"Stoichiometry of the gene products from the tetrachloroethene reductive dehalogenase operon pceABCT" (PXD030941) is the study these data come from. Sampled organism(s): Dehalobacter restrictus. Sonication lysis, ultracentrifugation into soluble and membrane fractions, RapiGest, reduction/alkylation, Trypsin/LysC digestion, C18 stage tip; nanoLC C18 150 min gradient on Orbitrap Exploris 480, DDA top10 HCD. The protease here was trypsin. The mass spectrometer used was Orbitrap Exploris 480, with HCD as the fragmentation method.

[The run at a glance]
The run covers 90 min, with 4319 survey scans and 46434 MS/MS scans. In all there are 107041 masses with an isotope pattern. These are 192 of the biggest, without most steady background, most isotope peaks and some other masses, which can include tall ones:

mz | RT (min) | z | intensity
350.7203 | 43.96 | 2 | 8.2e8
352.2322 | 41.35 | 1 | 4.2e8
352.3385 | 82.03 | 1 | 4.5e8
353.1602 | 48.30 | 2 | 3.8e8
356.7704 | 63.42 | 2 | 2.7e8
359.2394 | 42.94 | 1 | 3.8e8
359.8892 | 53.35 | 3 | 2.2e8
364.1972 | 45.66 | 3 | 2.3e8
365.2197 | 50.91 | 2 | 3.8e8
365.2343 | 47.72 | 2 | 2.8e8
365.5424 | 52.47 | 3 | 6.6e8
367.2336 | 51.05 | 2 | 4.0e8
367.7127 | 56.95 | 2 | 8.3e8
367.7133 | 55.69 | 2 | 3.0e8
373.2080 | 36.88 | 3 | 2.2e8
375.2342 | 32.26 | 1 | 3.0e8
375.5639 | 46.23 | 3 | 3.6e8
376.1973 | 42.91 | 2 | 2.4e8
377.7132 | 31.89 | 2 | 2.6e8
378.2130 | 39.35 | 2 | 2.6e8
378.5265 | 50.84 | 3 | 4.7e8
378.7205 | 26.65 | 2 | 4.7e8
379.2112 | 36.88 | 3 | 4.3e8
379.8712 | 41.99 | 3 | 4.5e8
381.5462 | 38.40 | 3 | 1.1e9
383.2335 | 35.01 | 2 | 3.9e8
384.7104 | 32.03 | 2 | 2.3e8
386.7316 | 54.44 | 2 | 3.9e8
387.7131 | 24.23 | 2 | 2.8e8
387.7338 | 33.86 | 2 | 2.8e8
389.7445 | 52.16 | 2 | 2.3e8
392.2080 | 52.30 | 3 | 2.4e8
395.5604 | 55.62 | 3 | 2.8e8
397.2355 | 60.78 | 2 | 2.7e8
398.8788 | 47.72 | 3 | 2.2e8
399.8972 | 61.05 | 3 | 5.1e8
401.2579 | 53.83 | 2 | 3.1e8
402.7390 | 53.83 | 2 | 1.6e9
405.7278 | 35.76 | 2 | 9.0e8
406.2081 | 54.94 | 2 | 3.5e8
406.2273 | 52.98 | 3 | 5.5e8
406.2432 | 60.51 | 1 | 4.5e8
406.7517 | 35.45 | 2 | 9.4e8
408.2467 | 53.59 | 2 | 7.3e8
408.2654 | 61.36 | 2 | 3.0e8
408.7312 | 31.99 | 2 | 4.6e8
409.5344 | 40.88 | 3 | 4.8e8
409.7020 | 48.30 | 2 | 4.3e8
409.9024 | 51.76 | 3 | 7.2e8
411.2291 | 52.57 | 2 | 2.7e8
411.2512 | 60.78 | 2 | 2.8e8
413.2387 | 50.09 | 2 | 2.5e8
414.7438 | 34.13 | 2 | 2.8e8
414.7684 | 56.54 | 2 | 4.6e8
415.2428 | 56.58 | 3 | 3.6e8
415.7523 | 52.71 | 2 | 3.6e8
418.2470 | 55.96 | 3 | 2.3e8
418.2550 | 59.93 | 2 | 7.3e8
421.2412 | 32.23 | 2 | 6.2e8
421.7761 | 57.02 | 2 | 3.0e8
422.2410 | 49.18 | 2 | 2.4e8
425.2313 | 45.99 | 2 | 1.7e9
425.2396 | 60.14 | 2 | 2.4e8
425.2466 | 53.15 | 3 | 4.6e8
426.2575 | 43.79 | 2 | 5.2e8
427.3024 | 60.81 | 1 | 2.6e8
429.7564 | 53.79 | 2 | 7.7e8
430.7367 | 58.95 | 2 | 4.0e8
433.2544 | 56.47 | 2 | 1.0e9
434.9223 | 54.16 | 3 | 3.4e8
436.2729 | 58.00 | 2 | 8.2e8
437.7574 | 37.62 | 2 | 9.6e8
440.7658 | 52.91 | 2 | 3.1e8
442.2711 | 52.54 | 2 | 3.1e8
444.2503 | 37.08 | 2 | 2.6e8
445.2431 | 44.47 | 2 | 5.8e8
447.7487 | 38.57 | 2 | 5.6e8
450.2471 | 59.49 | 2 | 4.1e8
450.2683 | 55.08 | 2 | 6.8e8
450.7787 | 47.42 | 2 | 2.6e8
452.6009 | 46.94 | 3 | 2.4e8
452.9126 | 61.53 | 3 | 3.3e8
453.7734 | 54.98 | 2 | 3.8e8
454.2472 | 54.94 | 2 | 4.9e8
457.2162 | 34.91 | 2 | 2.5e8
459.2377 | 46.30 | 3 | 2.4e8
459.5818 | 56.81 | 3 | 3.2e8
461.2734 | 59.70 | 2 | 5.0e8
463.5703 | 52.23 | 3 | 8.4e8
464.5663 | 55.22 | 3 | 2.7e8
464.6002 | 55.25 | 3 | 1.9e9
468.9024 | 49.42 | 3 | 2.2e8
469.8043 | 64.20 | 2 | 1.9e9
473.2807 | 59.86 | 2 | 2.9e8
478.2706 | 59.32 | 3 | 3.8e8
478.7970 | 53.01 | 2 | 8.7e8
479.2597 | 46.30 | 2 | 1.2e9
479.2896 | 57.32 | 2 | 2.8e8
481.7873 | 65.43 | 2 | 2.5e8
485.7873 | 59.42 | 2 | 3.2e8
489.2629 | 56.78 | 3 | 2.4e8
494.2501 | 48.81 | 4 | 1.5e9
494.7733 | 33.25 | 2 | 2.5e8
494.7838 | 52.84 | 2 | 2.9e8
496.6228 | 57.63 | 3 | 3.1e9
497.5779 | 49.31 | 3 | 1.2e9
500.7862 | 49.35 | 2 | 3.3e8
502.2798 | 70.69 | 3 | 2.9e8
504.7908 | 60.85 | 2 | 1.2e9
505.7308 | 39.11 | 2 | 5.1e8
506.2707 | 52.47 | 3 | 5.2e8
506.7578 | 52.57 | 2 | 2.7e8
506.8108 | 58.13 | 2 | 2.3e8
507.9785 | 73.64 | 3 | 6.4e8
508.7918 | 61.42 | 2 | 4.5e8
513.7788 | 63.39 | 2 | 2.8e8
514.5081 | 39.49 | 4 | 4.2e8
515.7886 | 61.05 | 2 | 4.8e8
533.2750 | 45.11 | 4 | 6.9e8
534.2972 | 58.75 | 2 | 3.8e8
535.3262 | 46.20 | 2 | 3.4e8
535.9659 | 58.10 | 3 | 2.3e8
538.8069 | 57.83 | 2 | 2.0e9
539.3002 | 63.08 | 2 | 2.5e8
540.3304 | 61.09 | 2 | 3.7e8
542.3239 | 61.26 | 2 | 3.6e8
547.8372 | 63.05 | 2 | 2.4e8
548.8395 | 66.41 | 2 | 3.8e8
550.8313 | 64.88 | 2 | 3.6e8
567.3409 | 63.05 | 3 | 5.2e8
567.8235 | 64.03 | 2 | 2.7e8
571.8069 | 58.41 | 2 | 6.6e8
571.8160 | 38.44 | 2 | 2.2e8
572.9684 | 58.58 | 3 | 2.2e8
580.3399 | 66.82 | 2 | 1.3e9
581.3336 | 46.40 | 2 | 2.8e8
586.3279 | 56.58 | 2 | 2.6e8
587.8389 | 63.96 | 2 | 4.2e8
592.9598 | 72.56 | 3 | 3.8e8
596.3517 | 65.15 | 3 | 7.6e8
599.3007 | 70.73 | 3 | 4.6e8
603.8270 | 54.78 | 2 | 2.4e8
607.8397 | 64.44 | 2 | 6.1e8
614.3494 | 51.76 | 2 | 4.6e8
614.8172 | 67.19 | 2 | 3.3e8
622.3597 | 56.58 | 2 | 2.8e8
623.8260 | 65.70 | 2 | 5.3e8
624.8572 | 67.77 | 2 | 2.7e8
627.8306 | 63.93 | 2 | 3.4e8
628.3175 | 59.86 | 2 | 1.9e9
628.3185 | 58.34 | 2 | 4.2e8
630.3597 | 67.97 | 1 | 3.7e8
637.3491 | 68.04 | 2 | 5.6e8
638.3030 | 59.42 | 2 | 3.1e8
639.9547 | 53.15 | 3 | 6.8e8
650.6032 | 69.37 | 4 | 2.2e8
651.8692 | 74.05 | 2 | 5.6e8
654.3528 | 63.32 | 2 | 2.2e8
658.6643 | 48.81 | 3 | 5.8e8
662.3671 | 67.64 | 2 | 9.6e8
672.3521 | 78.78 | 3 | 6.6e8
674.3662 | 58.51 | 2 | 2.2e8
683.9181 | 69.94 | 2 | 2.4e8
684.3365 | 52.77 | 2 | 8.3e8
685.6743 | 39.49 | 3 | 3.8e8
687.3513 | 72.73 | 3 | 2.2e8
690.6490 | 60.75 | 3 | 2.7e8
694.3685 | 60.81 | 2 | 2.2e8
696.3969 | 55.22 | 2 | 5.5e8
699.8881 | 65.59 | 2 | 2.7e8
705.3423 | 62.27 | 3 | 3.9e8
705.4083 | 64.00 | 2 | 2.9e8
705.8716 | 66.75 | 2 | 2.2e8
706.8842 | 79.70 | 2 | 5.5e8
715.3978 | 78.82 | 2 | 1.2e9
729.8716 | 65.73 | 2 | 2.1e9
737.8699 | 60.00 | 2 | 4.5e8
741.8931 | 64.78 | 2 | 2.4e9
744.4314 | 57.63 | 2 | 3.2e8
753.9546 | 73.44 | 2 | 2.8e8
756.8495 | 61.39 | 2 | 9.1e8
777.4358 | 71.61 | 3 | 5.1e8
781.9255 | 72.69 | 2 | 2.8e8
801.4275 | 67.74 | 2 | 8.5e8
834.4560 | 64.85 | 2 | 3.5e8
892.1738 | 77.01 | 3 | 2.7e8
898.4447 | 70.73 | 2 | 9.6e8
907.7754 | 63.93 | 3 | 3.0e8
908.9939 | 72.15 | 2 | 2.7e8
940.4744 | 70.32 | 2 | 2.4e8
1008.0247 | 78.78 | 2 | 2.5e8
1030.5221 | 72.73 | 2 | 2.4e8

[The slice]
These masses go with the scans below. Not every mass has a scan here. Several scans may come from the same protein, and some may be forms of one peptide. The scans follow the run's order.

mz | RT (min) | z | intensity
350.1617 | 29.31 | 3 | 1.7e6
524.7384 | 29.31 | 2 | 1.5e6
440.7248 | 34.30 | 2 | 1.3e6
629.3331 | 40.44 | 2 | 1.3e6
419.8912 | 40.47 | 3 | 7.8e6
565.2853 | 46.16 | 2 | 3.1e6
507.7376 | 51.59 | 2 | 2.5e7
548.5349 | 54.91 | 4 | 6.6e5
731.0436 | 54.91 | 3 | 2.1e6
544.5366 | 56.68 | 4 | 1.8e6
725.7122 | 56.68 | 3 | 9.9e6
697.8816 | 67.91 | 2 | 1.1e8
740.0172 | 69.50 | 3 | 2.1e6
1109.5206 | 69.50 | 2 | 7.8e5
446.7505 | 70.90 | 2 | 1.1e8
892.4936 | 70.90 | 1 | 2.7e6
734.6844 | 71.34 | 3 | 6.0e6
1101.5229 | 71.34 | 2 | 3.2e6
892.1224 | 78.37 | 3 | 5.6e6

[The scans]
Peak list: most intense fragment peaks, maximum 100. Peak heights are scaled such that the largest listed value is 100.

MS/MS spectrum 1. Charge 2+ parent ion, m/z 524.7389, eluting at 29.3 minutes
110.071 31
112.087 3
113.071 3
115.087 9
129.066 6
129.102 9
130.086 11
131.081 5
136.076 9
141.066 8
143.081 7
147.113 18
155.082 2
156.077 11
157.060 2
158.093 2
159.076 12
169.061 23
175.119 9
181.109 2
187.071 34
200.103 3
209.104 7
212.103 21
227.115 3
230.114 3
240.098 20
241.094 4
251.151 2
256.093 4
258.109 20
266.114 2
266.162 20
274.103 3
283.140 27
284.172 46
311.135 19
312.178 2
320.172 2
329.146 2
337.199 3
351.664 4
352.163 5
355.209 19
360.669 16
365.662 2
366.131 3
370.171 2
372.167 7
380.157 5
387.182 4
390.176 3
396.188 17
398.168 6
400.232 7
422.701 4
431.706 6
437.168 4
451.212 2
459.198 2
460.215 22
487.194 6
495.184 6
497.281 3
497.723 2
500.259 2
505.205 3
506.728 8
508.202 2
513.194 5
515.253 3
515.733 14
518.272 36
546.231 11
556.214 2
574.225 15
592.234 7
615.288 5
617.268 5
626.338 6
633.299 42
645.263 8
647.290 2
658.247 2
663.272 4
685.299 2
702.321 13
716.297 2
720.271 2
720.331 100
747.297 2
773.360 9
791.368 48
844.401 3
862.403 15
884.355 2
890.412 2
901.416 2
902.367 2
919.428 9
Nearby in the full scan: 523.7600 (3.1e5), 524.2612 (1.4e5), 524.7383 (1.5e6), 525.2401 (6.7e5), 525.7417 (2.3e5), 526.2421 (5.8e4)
Assignment: EGAASDYAHK
Posterior probability: 99%
From: Chaperone protein HtpG (htpG, A0A857DKR0)
Annotation: {"720.331": "y6", "791.368": "y7", "284.172": "y2", "633.299": "y5", "518.272": "y4", "187.071": "b2", "110.071": "imm H", "169.061": "b2-H2O", "460.215": "y9²⁺", "258.109": "b3", "266.162": "y2-H2O", "240.098": "b3-H2O", "355.209": "y3", "311.135": "b4-H2O", "147.113": "y1", "396.188": "y7²⁺", "360.669": "y6²⁺", "862.403": "y8", "515.733": "precursor-H2O²⁺", "702.321": "y6-H2O", "159.076": "a2", "130.086": "y1-NH3", "129.102": "y1-H2O", "773.360": "y7-H2O", "136.076": "imm Y", "919.428": "y9", "115.087": "internal-AA-CO", "209.104": "internal-AH", "372.167": "internal-YAH", "143.081": "internal-AA", "129.066": "internal-GA", "487.194": "internal-DYAH", "398.168": "b5-H2O", "431.706": "y8²⁺", "615.288": "y5-H2O", "513.194": "b6-H2O", "437.168": "internal-ASDY", "387.182": "y7-H2O²⁺", "351.664": "y6-H2O²⁺", "422.701": "y8-H2O²⁺", "256.093": "internal-ASD-H2O", "844.401": "y8-H2O", "337.199": "y3-H2O", "274.103": "internal-ASD", "200.103": "internal-GAA", "230.114": "a3", "366.131": "internal-SDY", "451.212": "y9-H2O²⁺", "884.355": "b9-H2O", "500.259": "y4-H2O", "181.109": "internal-AH-CO", "902.367": "b9", "329.146": "b4", "747.297": "b8-H2O", "901.416": "y9-H2O"}

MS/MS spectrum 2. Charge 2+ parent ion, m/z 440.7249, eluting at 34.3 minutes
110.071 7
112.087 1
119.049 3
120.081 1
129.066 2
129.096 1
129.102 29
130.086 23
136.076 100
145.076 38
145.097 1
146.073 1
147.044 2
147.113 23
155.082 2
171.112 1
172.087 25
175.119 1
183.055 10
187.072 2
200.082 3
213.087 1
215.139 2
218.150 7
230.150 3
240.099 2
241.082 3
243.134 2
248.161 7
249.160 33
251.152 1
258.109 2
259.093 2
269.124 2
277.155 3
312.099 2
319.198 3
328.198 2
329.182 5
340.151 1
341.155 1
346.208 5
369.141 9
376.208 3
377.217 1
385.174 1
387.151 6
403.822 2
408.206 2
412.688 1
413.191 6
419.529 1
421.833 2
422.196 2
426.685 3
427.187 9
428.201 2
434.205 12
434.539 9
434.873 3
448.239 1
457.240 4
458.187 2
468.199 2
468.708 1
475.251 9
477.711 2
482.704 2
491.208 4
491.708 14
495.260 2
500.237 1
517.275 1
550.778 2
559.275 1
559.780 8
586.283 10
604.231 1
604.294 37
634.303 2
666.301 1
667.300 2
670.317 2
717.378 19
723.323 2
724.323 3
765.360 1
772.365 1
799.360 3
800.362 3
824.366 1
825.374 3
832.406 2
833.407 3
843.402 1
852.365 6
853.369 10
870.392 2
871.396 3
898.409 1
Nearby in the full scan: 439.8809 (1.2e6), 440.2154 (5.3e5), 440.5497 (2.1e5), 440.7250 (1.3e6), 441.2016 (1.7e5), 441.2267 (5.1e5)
Assignment: YLEEQAK
Posterior probability: 99%
From: Chaperone protein HtpG (htpG, A0A857DKR0)
Annotation: {"136.076": "imm Y", "604.294": "y5", "249.160": "a2", "129.102": "y1-H2O", "130.086": "y1-NH3", "147.113": "y1", "717.378": "y6", "586.283": "y5-H2O", "475.251": "y4", "369.141": "internal-EEQ-H2O", "218.150": "y2", "387.151": "internal-EEQ", "329.182": "y3-NH3", "346.208": "y3", "457.240": "y4-H2O", "241.082": "internal-EE-H2O", "277.155": "b2", "328.198": "y3-H2O", "258.109": "internal-EQ", "215.139": "internal-LE-CO", "259.093": "internal-EE", "240.099": "internal-EQ-H2O", "243.134": "internal-LE", "458.187": "internal-EEQA", "500.237": "internal-LEEQ"}

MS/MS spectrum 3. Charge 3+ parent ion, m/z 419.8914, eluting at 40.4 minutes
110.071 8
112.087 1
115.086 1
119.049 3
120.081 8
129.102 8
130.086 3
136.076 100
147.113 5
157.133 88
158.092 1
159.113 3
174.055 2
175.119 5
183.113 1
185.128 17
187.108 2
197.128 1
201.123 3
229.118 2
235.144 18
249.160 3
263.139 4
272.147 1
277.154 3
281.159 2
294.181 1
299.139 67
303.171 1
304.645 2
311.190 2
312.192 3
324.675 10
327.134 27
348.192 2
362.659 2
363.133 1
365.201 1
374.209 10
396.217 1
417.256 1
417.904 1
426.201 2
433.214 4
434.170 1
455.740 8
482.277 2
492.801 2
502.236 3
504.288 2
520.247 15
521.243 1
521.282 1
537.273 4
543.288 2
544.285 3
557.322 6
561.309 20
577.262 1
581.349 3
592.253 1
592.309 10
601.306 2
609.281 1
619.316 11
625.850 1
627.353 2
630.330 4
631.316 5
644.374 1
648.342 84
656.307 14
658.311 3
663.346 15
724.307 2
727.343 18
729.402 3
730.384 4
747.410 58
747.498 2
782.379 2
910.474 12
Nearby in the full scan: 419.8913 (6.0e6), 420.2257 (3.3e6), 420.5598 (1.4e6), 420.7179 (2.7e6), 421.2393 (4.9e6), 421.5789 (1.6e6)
Assignment: AIYYVSGSNRK
Posterior probability: 99%
From: Chaperone protein HtpG (htpG, A0A857DKR0)
Annotation: {"136.076": "imm Y", "157.133": "a2", "648.342": "y6", "299.139": "internal-YY-CO", "747.410": "y7", "327.134": "internal-YY", "561.309": "y5", "235.144": "internal-YV-CO", "185.128": "b2", "910.474": "y8", "324.675": "y6²⁺", "592.309": "b5-H2O", "374.209": "y7²⁺", "455.740": "y8²⁺", "129.102": "y1-H2O", "631.316": "y6-NH3", "147.113": "y1", "730.384": "y7-NH3", "263.139": "internal-YV", "537.273": "y9²⁺", "630.330": "y6-H2O", "249.160": "internal-IY-CO", "130.086": "y1-NH3", "729.402": "y7-H2O", "159.113": "internal-VS-CO", "544.285": "y5-NH3", "277.154": "internal-IY", "504.288": "y4", "187.108": "internal-VS", "348.192": "b3", "426.201": "internal-YYV", "281.159": "y5²⁺", "112.087": "imm R-NH3", "417.256": "y3", "365.201": "y7-H2O²⁺"}

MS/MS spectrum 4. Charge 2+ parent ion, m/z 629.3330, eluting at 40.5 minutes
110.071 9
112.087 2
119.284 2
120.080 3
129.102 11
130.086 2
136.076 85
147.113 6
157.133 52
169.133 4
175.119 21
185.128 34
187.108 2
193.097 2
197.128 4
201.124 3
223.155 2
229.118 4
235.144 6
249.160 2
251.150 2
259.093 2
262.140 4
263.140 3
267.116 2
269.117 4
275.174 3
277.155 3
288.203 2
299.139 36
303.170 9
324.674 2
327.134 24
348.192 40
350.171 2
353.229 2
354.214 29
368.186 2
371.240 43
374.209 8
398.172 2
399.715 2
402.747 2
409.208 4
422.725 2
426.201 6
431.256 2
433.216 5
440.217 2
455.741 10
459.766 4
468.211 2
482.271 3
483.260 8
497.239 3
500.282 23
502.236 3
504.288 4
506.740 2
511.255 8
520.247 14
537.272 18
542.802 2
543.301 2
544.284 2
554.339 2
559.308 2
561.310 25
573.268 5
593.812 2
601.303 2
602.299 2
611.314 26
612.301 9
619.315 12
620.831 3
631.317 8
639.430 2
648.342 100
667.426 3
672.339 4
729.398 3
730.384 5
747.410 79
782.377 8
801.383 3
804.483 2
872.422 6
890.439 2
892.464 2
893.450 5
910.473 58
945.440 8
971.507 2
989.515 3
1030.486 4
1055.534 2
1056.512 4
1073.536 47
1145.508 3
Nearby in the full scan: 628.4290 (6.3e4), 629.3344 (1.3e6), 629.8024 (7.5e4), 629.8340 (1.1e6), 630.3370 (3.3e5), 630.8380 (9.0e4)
The same neutral mass as scan 3, at another charge and at about the same time. The peaks in common include scan 3's y5, y6, y6²⁺, y7, y7²⁺, y8, y8²⁺ and y9²⁺.
Assignment: AIYYVSGSNRK
Posterior probability: 99%
From: Chaperone protein HtpG (htpG, A0A857DKR0)
Annotation: {"648.342": "y6", "136.076": "imm Y", "747.410": "y7", "910.473": "y8", "157.133": "a2", "1073.536": "y9", "348.192": "b3", "299.139": "internal-YY-CO", "185.128": "b2", "561.310": "y5", "327.134": "internal-YY", "537.272": "y9²⁺", "129.102": "y1-H2O", "455.741": "y8²⁺", "483.260": "a4", "374.209": "y7²⁺", "511.255": "b4", "631.317": "y6-NH3", "147.113": "y1", "235.144": "internal-YV-CO", "426.201": "internal-YYV", "730.384": "y7-NH3", "893.450": "y8-NH3", "504.288": "y4", "1056.512": "y9-NH3", "277.155": "internal-IY", "729.398": "y7-H2O", "263.140": "internal-YV", "130.086": "y1-NH3", "593.812": "y10²⁺", "112.087": "imm R-NH3", "187.108": "internal-VS", "1055.534": "y9-H2O", "249.160": "internal-IY-CO", "440.217": "internal-IYY", "543.301": "y5-H2O", "892.464": "y8-H2O", "544.284": "y5-NH3", "350.171": "internal-YVS", "324.674": "y6²⁺"}

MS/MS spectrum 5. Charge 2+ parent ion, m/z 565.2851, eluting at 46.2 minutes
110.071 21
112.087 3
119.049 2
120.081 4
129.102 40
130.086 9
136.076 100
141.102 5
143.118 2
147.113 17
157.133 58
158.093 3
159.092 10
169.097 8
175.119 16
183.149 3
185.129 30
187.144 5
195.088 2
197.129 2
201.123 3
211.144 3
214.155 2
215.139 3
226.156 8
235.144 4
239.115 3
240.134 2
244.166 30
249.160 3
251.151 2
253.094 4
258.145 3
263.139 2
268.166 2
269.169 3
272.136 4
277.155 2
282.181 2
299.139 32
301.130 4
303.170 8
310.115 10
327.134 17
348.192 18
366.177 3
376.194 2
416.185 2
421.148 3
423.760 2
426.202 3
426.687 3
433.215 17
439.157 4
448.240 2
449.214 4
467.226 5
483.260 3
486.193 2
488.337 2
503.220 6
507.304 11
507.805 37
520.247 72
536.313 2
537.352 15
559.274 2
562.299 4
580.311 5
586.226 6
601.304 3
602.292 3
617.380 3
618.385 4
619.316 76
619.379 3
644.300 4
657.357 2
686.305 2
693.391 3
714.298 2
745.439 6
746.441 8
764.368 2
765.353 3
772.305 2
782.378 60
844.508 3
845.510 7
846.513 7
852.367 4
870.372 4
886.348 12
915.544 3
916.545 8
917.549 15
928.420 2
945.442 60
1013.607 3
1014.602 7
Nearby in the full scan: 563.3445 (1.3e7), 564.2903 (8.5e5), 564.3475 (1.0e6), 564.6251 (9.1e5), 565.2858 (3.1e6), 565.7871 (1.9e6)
Relative to scan 4, the neutral mass is about 128.10 Da lighter. Shared peaks include scan 4's b2 and b3. Shifted by that mass: scan 4's y4 to 376.194 (y3 here), y5 to 433.215 (y4 here), y6 to 520.247 (y5 here), y7 to 619.316 (y6 here), y8 to 782.378 (y7 here).
Assignment: AIYYVSGSNR
Posterior probability: 99%
From: Chaperone protein HtpG (htpG, A0A857DKR0)
Annotation: {"136.076": "imm Y", "619.316": "y6", "520.247": "y5", "945.442": "y8", "782.378": "y7", "157.133": "a2", "299.139": "internal-YY-CO", "185.129": "b2", "348.192": "b3", "433.215": "y4", "327.134": "internal-YY", "175.119": "y1", "503.220": "y5-NH3", "235.144": "internal-YV-CO", "272.136": "y2-NH3", "602.292": "y6-NH3", "426.202": "internal-YYV", "601.304": "y6-H2O", "765.353": "y7-NH3", "112.087": "imm R-NH3", "249.160": "internal-IY-CO", "158.093": "y1-NH3", "416.185": "y4-NH3", "928.420": "y8-NH3", "376.194": "y3", "277.155": "internal-IY", "764.368": "y7-H2O", "263.139": "internal-YV"}

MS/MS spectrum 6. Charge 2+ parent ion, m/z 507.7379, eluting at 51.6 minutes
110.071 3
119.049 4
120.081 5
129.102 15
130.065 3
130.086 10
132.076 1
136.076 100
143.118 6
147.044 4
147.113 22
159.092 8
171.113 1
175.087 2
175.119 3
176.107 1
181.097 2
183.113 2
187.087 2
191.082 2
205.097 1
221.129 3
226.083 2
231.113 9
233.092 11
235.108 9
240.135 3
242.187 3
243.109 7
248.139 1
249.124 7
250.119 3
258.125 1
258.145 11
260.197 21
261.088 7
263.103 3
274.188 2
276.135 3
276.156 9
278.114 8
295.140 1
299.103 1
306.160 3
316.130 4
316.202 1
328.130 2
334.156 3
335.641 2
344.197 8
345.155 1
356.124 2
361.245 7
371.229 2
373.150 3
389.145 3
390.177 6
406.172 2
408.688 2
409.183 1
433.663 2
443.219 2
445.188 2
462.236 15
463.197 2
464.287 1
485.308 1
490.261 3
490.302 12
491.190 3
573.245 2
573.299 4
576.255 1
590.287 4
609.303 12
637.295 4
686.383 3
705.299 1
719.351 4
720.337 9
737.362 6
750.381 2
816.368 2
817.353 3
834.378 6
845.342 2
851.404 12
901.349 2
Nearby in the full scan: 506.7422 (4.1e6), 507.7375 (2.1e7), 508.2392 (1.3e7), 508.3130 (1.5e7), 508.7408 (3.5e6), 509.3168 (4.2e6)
Assignment: YNQFWEK
Posterior probability: 99%
From: Chaperone protein HtpG (htpG, A0A857DKR0)
Annotation: {"136.076": "imm Y", "147.113": "y1", "462.236": "y3", "129.102": "y1-H2O", "851.404": "y6", "609.303": "y4", "258.145": "y2-H2O", "130.086": "y1-NH3", "276.156": "y2", "720.337": "y5-NH3", "278.114": "b2", "159.092": "imm W", "261.088": "b2-NH3", "243.109": "internal-NQ", "737.362": "y5", "390.177": "internal-NQF", "834.378": "y6-NH3", "120.081": "imm F", "719.351": "y5-H2O", "316.130": "internal-WE", "250.119": "a2", "306.160": "internal-FW-CO", "276.135": "internal-QF", "389.145": "b3-NH3", "334.156": "internal-FW", "406.172": "b3", "463.197": "internal-FWE", "445.188": "internal-FWE-H2O", "248.139": "internal-QF-CO", "576.255": "internal-NQFW"}

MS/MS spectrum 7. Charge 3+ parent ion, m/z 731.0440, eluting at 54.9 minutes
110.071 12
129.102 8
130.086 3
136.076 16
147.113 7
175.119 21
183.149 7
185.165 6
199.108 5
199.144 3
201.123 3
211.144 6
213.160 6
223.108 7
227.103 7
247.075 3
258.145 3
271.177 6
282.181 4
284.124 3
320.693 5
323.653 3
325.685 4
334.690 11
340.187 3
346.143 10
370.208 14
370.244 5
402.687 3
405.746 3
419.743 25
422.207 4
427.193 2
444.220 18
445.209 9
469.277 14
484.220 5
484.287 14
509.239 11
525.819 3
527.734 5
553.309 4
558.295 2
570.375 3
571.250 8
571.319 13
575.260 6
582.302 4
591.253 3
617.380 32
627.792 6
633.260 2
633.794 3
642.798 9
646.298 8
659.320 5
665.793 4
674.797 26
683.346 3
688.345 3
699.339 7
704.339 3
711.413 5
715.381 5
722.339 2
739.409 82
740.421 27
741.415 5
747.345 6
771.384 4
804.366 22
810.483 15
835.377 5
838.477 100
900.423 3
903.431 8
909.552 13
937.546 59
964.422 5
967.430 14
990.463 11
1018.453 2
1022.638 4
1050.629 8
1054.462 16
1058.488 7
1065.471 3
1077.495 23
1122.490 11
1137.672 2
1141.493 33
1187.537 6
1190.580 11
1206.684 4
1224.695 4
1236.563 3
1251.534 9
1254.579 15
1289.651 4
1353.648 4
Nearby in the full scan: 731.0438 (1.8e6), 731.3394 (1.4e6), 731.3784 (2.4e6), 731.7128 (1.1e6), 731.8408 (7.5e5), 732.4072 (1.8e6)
Assignment: RLVDSPAVVLSSYGTHSM(ox)QK
Posterior probability: 99%
From: Chaperone protein HtpG (htpG, A0A857DKR0)
Annotation: {"838.477": "b8", "739.409": "b7", "937.546": "b9", "1141.493": "y10", "419.743": "b8²⁺", "1077.495": "y10-CH4SO", "804.366": "y7", "1054.462": "y9", "136.076": "imm Y", "810.483": "a8", "1254.579": "y11", "484.287": "b4", "967.430": "y8", "370.208": "b7²⁺", "469.277": "b9²⁺", "909.552": "a9", "571.319": "b5", "110.071": "imm H", "1190.580": "y11-CH4SO", "509.239": "y4", "990.463": "y9-CH4SO", "334.690": "b6²⁺", "129.102": "y1-H2O", "646.298": "y5", "1050.629": "b10", "571.250": "y10²⁺", "903.431": "y8-CH4SO", "147.113": "y1", "627.792": "y11²⁺", "747.345": "y6", "185.165": "internal-LV-CO", "213.160": "internal-LV", "527.734": "y9²⁺", "484.220": "y8²⁺", "711.413": "a7", "1353.648": "y12", "422.207": "y3", "553.309": "b5-H2O", "1289.651": "y12-CH4SO", "582.302": "y5-CH4SO", "1206.684": "b12-H2O", "1224.695": "b12", "1022.638": "a10", "325.685": "b6-H2O²⁺", "402.687": "y7²⁺", "130.086": "y1-NH3", "201.123": "internal-LS", "525.819": "b10²⁺", "683.346": "y6-CH4SO", "323.653": "y5²⁺", "258.145": "y2-NH3", "1236.563": "y11-H2O", "199.144": "internal-VV", "1137.672": "b11"}
Another precursor seems to contribute: LPEGTEMIM(ox)PGDR [z=2] - y1 175.119, b2 211.144, b3 340.187, y4 444.220, y5 591.253, y6 704.339, y7 835.377, y8 964.422, b9 1018.453, y9 1065.471, y10 1122.490, y11 1251.534

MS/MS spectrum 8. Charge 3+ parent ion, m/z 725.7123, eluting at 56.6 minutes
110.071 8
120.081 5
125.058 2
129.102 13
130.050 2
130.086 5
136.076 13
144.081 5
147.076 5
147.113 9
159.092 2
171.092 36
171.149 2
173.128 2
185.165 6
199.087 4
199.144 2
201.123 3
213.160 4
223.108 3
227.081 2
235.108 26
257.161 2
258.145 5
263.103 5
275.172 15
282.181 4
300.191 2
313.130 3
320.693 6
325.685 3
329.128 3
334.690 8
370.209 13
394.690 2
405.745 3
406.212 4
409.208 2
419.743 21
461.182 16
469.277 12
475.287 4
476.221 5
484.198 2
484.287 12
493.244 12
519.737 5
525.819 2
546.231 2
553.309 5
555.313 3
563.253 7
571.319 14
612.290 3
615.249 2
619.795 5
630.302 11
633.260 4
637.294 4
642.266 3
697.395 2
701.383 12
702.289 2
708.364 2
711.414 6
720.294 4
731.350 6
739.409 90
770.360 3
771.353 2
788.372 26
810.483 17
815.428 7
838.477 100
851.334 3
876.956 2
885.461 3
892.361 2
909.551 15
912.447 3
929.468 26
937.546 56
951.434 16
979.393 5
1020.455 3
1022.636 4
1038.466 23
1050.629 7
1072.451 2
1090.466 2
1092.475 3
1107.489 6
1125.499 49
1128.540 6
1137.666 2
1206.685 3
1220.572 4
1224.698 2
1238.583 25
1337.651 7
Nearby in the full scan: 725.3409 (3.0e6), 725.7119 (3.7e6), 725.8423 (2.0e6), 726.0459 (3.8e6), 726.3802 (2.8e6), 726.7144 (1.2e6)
Compared with scan 7, this peptide measures about 16.00 Da lighter. Recurring here: scan 7's b8²⁺, b9, b9²⁺, b10, b10²⁺, b11, b12 and y1. Shifted by that mass: scan 7's y3 to 406.212, y4 to 493.244, y5 to 630.302, y6 to 731.350, y7 to 788.372.
Assignment: RLVDSPAVVLSSYGTHSMQK
Posterior probability: 99%
From: Chaperone protein HtpG (htpG, A0A857DKR0)
Annotation: {"838.477": "b8", "739.409": "b7", "937.546": "b9", "1125.499": "y10", "788.372": "y7", "1238.583": "y11", "1038.466": "y9", "419.743": "b8²⁺", "810.483": "a8", "951.434": "y8", "275.172": "y2", "909.551": "a9", "571.319": "b5", "129.102": "y1-H2O", "370.209": "b7²⁺", "136.076": "imm Y", "484.287": "b4", "469.277": "b9²⁺", "493.244": "y4", "630.302": "y5", "147.113": "y1", "334.690": "b6²⁺", "110.071": "imm H", "1337.651": "y12", "563.253": "y10²⁺", "1050.629": "b10", "711.414": "a7", "185.165": "internal-LV-CO", "1107.489": "y10-H2O", "731.350": "y6", "130.086": "y1-NH3", "553.309": "b5-H2O", "258.145": "y2-NH3", "519.737": "y9²⁺", "619.795": "y11²⁺", "476.221": "y8²⁺", "406.212": "y3", "1220.572": "y11-H2O", "282.181": "internal-VLS-H2O", "1022.636": "a10", "213.160": "internal-LV", "1206.685": "b12-H2O", "325.685": "b6-H2O²⁺", "612.290": "y5-H2O", "1020.455": "y9-H2O", "201.123": "internal-LS", "770.360": "y7-H2O", "885.461": "b17²⁺", "525.819": "b10²⁺", "1224.698": "b12", "257.161": "y2-H2O", "394.690": "y7²⁺", "1137.666": "b11", "173.128": "internal-LS-CO", "199.144": "internal-VV", "171.149": "internal-VV-CO", "484.198": "internal-HSMQ", "300.191": "internal-VLS", "876.956": "b17-NH3²⁺"}

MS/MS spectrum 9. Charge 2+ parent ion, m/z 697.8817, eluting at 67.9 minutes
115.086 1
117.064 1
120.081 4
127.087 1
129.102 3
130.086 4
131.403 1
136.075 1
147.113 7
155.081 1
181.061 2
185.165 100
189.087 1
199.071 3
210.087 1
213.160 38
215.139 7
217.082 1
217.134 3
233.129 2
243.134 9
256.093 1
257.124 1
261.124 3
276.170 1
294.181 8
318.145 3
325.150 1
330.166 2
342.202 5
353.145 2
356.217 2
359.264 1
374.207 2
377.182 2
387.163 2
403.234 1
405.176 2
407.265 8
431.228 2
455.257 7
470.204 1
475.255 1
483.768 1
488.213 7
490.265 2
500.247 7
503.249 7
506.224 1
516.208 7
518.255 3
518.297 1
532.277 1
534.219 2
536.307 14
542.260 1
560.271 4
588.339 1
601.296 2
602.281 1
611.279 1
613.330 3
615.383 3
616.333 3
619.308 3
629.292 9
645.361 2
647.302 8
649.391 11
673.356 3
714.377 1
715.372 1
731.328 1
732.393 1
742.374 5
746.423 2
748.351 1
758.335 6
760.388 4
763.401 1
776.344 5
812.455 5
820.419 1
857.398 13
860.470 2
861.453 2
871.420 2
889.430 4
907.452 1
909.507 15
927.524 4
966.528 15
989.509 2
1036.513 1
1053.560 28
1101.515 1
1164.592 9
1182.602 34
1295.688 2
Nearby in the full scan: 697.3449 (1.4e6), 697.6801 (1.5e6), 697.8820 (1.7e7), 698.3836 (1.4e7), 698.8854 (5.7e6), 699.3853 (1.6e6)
Assignment: VIESGPYLEIFK
Posterior probability: 99%
From: Chaperone protein HtpG (htpG, A0A857DKR0)
Annotation: {"185.165": "a2", "213.160": "b2", "1182.602": "y10", "1053.560": "y9", "909.507": "y7", "966.528": "y8", "536.307": "y4", "649.391": "y5", "1164.592": "y10-H2O", "243.134": "internal-IE", "294.181": "y2", "407.265": "y3", "215.139": "internal-IE-CO", "503.249": "internal-PYLE", "147.113": "y1", "455.257": "y7²⁺", "342.202": "b3", "812.455": "y6", "120.081": "imm F", "130.086": "y1-NH3", "129.102": "y1-H2O", "616.333": "internal-PYLEI", "318.145": "internal-GPY", "261.124": "internal-PY", "199.071": "internal-ES-H2O", "1295.688": "y11", "374.207": "internal-PYL", "233.129": "internal-PY-CO", "405.176": "internal-SGPY", "356.217": "internal-LEI", "431.228": "internal-GPYL", "330.166": "internal-IES", "136.075": "imm Y", "155.081": "internal-GP", "276.170": "y2-H2O", "518.297": "y4-H2O", "189.087": "internal-ES-CO", "483.768": "y8²⁺", "217.082": "internal-ES", "475.255": "y8-NH3²⁺", "127.087": "internal-GP-CO", "763.401": "internal-PYLEIF"}

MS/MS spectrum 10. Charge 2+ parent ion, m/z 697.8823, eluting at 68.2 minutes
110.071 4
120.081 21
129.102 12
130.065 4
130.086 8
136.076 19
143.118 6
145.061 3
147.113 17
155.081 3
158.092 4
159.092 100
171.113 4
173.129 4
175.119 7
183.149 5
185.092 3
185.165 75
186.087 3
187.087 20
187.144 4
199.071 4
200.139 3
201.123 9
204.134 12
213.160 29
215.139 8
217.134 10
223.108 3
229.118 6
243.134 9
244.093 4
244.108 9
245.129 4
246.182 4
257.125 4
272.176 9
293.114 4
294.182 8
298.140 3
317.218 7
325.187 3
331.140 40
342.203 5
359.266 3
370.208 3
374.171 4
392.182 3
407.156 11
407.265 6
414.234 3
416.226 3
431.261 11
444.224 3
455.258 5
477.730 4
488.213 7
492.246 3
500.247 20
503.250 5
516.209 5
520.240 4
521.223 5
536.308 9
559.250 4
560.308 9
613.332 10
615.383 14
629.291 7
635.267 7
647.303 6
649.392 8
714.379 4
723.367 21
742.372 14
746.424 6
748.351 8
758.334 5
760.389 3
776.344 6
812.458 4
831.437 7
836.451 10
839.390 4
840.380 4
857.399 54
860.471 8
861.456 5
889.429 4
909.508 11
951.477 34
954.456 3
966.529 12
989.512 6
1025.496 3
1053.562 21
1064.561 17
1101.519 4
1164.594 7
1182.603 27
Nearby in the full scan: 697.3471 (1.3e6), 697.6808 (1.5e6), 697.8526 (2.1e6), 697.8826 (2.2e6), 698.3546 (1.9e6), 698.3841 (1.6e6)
Same precursor as scan 9 and at about the same time. Shared peaks include that scan's y4, y5, y6, y7, y7²⁺, y8, y9 and y10.
Assignment: VIESGPYLEIFK
Posterior probability: 99%
From: Chaperone protein HtpG (htpG, A0A857DKR0)
Annotation: {"185.165": "a2", "213.160": "b2", "1182.603": "y10", "1053.562": "y9", "120.081": "imm F", "136.076": "imm Y", "147.113": "y1", "129.102": "y1-H2O", "966.529": "y8", "909.508": "y7", "536.308": "y4", "130.086": "y1-NH3", "294.182": "y2", "649.392": "y5", "1164.594": "y10-H2O", "407.265": "y3", "503.250": "internal-PYLE", "342.203": "b3", "455.258": "y7²⁺", "812.458": "y6"}
Another precursor seems to contribute: SGWIDIYENIGK [z=2] - b2 145.061, y2 204.134, y3 317.218, b3 331.140, y4 431.261, b4 444.224, b5 559.250, y5 560.308, y6 723.367, y7 836.451, y8 951.477, y9 1064.561

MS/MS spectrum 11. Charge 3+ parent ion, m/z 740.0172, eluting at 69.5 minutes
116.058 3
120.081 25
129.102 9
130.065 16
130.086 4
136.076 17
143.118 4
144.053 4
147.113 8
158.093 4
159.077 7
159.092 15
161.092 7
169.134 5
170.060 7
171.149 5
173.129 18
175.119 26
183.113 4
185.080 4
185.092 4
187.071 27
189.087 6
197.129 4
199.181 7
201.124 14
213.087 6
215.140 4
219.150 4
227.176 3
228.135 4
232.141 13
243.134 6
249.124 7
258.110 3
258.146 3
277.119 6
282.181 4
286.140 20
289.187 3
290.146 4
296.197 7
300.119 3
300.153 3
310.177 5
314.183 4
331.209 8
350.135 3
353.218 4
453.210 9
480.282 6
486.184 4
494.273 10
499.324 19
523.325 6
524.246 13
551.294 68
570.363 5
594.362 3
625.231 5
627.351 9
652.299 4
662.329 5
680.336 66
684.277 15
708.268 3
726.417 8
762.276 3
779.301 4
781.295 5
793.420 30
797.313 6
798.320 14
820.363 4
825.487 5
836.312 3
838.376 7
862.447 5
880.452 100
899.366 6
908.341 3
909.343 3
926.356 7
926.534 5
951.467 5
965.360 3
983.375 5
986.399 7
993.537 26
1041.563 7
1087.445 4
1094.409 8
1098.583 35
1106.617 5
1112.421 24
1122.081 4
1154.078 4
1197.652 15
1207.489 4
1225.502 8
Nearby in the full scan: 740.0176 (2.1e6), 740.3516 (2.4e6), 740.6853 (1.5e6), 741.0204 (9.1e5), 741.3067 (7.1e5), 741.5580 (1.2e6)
Assignment: FESNM(ox)TAEGELISLEGYVGR
Posterior probability: 99%
From: Chaperone protein HtpG (htpG, A0A857DKR0)
Annotation: {"880.452": "y8", "551.294": "y5", "680.336": "y6", "793.420": "y7", "187.071": "internal-EG", "993.537": "y9", "175.119": "y1", "120.081": "imm F", "1112.421": "b10", "173.129": "internal-IS-CO", "136.076": "imm Y", "201.124": "internal-IS", "232.141": "y2", "494.273": "y4", "331.209": "y3", "1094.409": "b10-H2O", "1225.502": "b11", "249.124": "a2", "199.181": "internal-LI-CO", "926.356": "b8", "159.077": "internal-EG-CO", "277.119": "b2", "797.313": "b7", "243.134": "internal-EL", "662.329": "y6-H2O", "862.447": "y8-H2O", "983.375": "b9", "1106.617": "y10", "625.231": "b5", "1207.489": "b11-H2O", "779.301": "b7-H2O", "314.183": "y3-NH3", "158.093": "y1-NH3", "183.113": "internal-IS-H2O", "215.140": "internal-EL-CO", "227.176": "internal-LI", "965.360": "b9-H2O", "350.135": "internal-EGY", "909.343": "b8-H2O 13C", "908.341": "b8-H2O", "708.268": "b6-H2O", "258.110": "internal-AEG"}

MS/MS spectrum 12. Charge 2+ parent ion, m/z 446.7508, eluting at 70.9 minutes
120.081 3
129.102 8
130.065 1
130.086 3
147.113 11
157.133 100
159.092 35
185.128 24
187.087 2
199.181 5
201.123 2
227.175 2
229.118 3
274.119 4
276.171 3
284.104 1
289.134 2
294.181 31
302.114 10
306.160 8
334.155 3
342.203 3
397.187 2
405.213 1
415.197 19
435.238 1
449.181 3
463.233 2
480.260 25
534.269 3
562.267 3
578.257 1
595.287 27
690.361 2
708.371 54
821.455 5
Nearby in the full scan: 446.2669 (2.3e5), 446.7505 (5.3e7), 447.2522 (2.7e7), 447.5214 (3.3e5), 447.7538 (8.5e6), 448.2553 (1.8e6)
Assignment: ALLDWFK
Posterior probability: 99%
From: Chaperone protein HtpG (htpG, A0A857DKR0)
Annotation: {"157.133": "a2", "708.371": "y5", "159.092": "imm W", "294.181": "y2", "595.287": "y4", "480.260": "y3", "185.128": "b2", "415.197": "internal-LDW", "147.113": "y1", "302.114": "internal-DW", "129.102": "y1-H2O", "306.160": "internal-WF-CO", "199.181": "internal-LL-CO", "821.455": "y6", "274.119": "internal-DW-CO", "562.267": "internal-LDWF", "229.118": "internal-LD", "334.155": "internal-WF", "130.086": "y1-NH3", "120.081": "imm F", "276.171": "y2-H2O", "342.203": "internal-LLD", "449.181": "internal-DWF", "690.361": "y5-H2O", "463.233": "y3-NH3", "201.123": "internal-LD-CO", "227.175": "internal-LL", "578.257": "y4-NH3"}

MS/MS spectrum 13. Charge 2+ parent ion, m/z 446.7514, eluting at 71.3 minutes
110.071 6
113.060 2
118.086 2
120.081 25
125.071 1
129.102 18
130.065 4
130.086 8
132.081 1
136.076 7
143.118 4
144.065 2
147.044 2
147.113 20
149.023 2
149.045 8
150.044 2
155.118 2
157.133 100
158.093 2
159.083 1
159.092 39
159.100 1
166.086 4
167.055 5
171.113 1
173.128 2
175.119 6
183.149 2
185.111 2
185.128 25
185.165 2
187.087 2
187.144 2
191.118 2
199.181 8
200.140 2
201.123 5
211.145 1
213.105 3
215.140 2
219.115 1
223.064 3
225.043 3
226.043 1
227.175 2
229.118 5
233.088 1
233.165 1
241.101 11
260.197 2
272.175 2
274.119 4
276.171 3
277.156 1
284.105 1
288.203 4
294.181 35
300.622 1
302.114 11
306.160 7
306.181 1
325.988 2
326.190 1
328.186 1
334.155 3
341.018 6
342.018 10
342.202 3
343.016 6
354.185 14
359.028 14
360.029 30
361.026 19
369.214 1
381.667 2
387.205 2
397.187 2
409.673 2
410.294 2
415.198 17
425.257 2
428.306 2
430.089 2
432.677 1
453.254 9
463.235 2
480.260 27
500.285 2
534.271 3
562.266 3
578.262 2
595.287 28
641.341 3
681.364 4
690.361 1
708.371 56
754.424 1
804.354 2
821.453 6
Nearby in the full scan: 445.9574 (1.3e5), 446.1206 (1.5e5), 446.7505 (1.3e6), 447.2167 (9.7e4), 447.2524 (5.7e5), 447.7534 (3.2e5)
The same precursor as scan 12 and at about the same time. The peaks in common include that scan's b2, y1, y2, y3, y4, y5 and y6.
Assignment: ALLDWFK
Posterior probability: 99%
From: Chaperone protein HtpG (htpG, A0A857DKR0)
Annotation: {"157.133": "a2", "708.371": "y5", "159.092": "imm W", "294.181": "y2", "595.287": "y4", "480.260": "y3", "120.081": "imm F", "185.128": "b2", "147.113": "y1", "129.102": "y1-H2O", "415.198": "internal-LDW", "302.114": "internal-DW", "130.086": "y1-NH3", "199.181": "internal-LL-CO", "306.160": "internal-WF-CO", "821.453": "y6", "229.118": "internal-LD", "201.123": "internal-LD-CO", "274.119": "internal-DW-CO", "276.171": "y2-H2O", "334.155": "internal-WF", "562.266": "internal-LDWF", "342.202": "internal-LLD", "227.175": "internal-LL", "578.262": "y4-NH3", "463.235": "y3-NH3", "690.361": "y5-H2O", "277.156": "y2-NH3"}

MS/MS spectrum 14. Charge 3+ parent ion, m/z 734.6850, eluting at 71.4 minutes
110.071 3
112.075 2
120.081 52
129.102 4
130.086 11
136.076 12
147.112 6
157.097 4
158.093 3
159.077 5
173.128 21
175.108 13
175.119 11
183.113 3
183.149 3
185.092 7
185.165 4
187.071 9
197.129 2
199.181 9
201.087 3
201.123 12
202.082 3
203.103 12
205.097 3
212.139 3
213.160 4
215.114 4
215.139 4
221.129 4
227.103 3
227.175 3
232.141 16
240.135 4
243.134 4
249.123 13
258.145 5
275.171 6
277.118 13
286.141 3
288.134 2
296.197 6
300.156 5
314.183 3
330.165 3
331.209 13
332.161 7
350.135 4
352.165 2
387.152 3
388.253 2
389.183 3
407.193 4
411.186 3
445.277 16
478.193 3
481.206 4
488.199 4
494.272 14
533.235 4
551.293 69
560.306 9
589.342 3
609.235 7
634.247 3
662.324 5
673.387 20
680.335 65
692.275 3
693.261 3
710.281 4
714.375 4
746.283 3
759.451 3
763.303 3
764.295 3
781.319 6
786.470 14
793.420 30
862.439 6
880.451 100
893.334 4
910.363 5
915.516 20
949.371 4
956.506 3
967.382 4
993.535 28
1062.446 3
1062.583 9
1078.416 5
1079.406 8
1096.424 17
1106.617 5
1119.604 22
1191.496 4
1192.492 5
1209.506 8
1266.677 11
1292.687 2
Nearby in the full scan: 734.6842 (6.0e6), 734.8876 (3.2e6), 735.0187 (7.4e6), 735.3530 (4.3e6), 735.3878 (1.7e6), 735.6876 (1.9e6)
Against scan 11, this peptide measures about 16.00 Da lighter. Shared peaks include that scan's y3, y4, y5, y6, y7, y8, y9 and y10. Shifted by that mass: that scan's b5 to 609.235, b7 to 781.319, b8 to 910.363, b9 to 967.382, b10 to 1096.424.
Assignment: FESNMTAEGELISLEGYVGR
Posterior probability: 99%
From: Chaperone protein HtpG (htpG, A0A857DKR0)
Annotation: {"880.451": "y8", "551.293": "y5", "680.335": "y6", "120.081": "imm F", "793.420": "y7", "993.535": "y9", "173.128": "internal-IS-CO", "1096.424": "b10", "232.141": "y2", "494.272": "y4", "277.118": "b2", "331.209": "y3", "249.123": "a2", "201.123": "internal-IS", "136.076": "imm Y", "175.119": "y1", "187.071": "internal-EG", "199.181": "internal-LI-CO", "1209.506": "b11", "1079.406": "b10-NH3", "609.235": "b5", "332.161": "y6-NH3²⁺", "781.319": "b7", "862.439": "y8-H2O", "1106.617": "y10", "910.363": "b8", "662.324": "y6-H2O", "1078.416": "b10-H2O", "300.156": "internal-GEL", "159.077": "internal-EG-CO", "1192.492": "b11-NH3", "710.281": "b6", "243.134": "internal-EL", "350.135": "internal-EGY", "157.097": "internal-VG", "949.371": "b9-H2O", "215.114": "y2-NH3", "129.102": "internal-VG-CO", "893.334": "b8-NH3", "1191.496": "b11-H2O", "967.382": "b9", "215.139": "internal-EL-CO", "227.175": "internal-LI", "764.295": "b7-NH3", "692.275": "b6-H2O", "201.087": "internal-AE", "183.113": "internal-IS-H2O", "158.093": "y1-NH3", "763.303": "b7-H2O", "314.183": "y3-NH3", "387.152": "internal-AEGE", "202.082": "internal-SN", "478.193": "b4", "330.165": "internal-SLE", "1292.687": "y12"}
Another precursor seems to contribute: TTFGFEILDGIQK [z=2] - y1 147.112, b2 203.103, y2 275.171, y3 388.253, b4 407.193, y4 445.277, y5 560.306, y6 673.387, y7 786.470, y8 915.516, y9 1062.583, y10 1119.604, y11 1266.677

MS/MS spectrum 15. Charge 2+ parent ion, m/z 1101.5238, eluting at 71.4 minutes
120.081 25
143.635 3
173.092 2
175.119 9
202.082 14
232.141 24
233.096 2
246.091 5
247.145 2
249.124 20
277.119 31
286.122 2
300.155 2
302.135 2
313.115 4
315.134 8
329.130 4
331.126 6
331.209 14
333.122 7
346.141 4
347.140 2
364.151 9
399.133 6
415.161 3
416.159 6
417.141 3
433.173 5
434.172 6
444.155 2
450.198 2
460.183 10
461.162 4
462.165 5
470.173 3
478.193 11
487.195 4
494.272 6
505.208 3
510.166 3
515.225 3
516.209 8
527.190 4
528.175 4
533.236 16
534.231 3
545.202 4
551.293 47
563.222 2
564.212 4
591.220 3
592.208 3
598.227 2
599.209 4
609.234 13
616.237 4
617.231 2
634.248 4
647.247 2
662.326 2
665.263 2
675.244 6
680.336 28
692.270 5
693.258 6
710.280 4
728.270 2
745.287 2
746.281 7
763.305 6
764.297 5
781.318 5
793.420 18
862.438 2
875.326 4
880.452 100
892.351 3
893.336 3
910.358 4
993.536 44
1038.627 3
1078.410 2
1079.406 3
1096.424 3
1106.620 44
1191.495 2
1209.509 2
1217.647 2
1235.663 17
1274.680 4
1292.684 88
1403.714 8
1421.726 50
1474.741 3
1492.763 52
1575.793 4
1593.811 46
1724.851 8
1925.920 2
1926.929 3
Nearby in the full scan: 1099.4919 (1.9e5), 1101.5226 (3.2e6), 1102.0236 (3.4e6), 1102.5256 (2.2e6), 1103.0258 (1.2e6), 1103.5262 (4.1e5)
The same neutral mass as scan 14, in a different charge state and at about the same time. The peaks in common include that scan's y4, y5, y6, y7, y8, y9, y10 and y12.
Assignment: FESNMTAEGELISLEGYVGR
Posterior probability: 99%
From: Chaperone protein HtpG (htpG, A0A857DKR0)
Annotation: {"880.452": "y8", "1292.684": "y12", "1492.763": "y14", "1421.726": "y13", "551.293": "y5", "1593.811": "y15", "993.536": "y9", "1106.620": "y10", "277.119": "b2", "680.336": "y6", "120.081": "imm F", "232.141": "y2", "249.124": "a2", "793.420": "y7", "1235.663": "y11", "331.209": "y3", "202.082": "internal-SN", "609.234": "b5", "478.193": "b4", "460.183": "b4-H2O", "175.119": "y1", "364.151": "b3", "1724.851": "y16", "1403.714": "y13-H2O", "333.122": "internal-SNM", "693.258": "b6-NH3", "763.305": "b7-H2O", "434.172": "internal-SNMT", "494.272": "y4", "331.126": "internal-ESN", "246.091": "internal-NM", "462.165": "internal-ESNM", "781.318": "b7", "433.173": "internal-MTAE", "692.270": "b6-H2O", "764.297": "b7-NH3", "313.115": "internal-ESN-H2O", "710.280": "b6", "910.358": "b8", "346.141": "b3-H2O", "329.130": "internal-NMT-H2O", "1274.680": "y12-H2O", "461.162": "b4-NH3", "1575.793": "y15-H2O", "592.208": "b5-NH3", "893.336": "b8-NH3", "1926.929": "y18 13C", "892.351": "b8-H2O", "1096.424": "b10", "1079.406": "b10-NH3", "591.220": "b5-H2O", "1474.741": "y14-H2O", "1925.920": "y18", "1078.410": "b10-H2O", "300.155": "internal-GEL", "862.438": "y8-H2O", "1217.647": "y11-H2O", "173.092": "internal-TA", "233.096": "internal-MT", "1209.509": "b11", "302.135": "internal-TAE", "347.140": "internal-NMT", "1191.495": "b11-H2O", "450.198": "a4", "662.326": "y6-H2O"}

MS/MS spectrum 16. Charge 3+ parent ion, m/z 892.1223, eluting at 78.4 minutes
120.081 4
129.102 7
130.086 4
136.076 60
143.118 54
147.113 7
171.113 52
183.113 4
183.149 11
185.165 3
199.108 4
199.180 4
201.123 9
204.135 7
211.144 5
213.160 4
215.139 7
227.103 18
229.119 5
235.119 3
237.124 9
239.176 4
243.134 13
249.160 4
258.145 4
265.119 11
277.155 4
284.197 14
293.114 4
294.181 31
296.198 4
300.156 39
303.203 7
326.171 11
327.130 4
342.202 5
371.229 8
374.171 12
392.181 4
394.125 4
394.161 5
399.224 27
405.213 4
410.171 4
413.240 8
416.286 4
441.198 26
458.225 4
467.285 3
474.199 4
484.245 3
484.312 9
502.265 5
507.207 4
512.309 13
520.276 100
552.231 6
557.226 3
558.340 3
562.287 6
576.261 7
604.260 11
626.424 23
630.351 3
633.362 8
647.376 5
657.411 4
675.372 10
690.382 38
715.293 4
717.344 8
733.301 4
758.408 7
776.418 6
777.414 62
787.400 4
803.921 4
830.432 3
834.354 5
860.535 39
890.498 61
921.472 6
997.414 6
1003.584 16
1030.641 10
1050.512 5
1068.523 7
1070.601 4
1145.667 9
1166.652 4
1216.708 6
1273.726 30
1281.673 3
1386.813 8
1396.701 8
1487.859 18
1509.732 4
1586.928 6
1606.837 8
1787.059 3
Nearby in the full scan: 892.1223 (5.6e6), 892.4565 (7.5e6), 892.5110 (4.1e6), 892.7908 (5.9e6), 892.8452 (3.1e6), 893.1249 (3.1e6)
Assignment: GIEVLYTYEPIDDYILSGLPEFK
Posterior probability: 99%
From: Chaperone protein HtpG (htpG, A0A857DKR0)
Annotation: {"520.276": "y4", "777.414": "y7", "890.498": "y8", "136.076": "imm Y", "143.118": "a2", "171.113": "b2", "300.156": "b3", "690.382": "y6", "294.181": "y2", "399.224": "b4", "441.198": "internal-PIDD", "227.103": "internal-EP", "1003.584": "y9", "512.309": "b5", "243.134": "internal-IE", "374.171": "internal-PEF", "604.260": "internal-PIDDY", "326.171": "internal-PID", "265.119": "internal-YT", "183.149": "internal-PI-CO", "675.372": "b6", "237.124": "internal-YT-CO", "201.123": "internal-LS", "484.312": "a5", "1606.837": "y14", "1396.701": "y12", "717.344": "internal-PIDDYI", "633.362": "y5", "371.229": "a4", "215.139": "internal-IE-CO", "758.408": "b7-H2O", "147.113": "y1", "129.102": "y1-H2O", "1068.523": "b9", "776.418": "b7", "921.472": "b8-H2O", "342.202": "internal-IEV", "211.144": "internal-PI", "229.119": "internal-EV", "502.265": "y4-H2O", "1050.512": "b9-H2O", "647.376": "a6", "394.161": "internal-TYE", "293.114": "internal-YE", "1166.652": "y10", "120.081": "imm F", "199.108": "internal-EP-CO", "394.125": "internal-DDY", "803.921": "y14²⁺", "507.207": "internal-IDDY", "183.113": "internal-LS-H2O", "258.145": "internal-LSG", "130.086": "y1-NH3", "213.160": "internal-VL", "392.181": "internal-DYI", "277.155": "y2-NH3", "405.213": "y3-H2O", "1281.673": "y11", "557.226": "internal-YTYE", "185.165": "internal-VL-CO"}

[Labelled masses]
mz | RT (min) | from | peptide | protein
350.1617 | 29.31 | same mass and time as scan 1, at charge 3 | EGAASDYAHK | htpG
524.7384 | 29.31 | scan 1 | EGAASDYAHK | htpG
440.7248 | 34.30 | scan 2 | YLEEQAK | htpG
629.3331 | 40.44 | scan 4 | AIYYVSGSNRK | htpG
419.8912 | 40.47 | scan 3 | AIYYVSGSNRK | htpG
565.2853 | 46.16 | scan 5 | AIYYVSGSNR | htpG
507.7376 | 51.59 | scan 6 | YNQFWEK | htpG
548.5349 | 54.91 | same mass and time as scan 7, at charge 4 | RLVDSPAVVLSSYGTHSM(ox)QK | htpG
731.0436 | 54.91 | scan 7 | RLVDSPAVVLSSYGTHSM(ox)QK | htpG
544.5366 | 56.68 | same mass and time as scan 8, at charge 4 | RLVDSPAVVLSSYGTHSMQK | htpG
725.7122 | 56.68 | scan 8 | RLVDSPAVVLSSYGTHSMQK | htpG
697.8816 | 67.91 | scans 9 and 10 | VIESGPYLEIFK | htpG
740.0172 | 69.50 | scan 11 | FESNM(ox)TAEGELISLEGYVGR | htpG
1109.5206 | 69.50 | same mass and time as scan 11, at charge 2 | FESNM(ox)TAEGELISLEGYVGR | htpG
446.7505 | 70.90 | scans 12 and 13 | ALLDWFK | htpG
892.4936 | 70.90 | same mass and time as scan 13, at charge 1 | ALLDWFK | htpG
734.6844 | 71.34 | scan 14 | FESNMTAEGELISLEGYVGR | htpG
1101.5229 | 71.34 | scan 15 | FESNMTAEGELISLEGYVGR | htpG
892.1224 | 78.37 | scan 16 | GIEVLYTYEPIDDYILSGLPEFK | htpG

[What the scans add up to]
- Scans 1, 2, 3, 4, 5, 6, 7, 8, 9, 10, 11, 12, 13, 14, 15 and 16: 10 peptides of Chaperone protein HtpG (htpG, A0A857DKR0). These scans cover residues 354-360, 366-372, 379-388, 397-416, 423-445, 448-470, 506-512 and 527-546 of its 625 residues.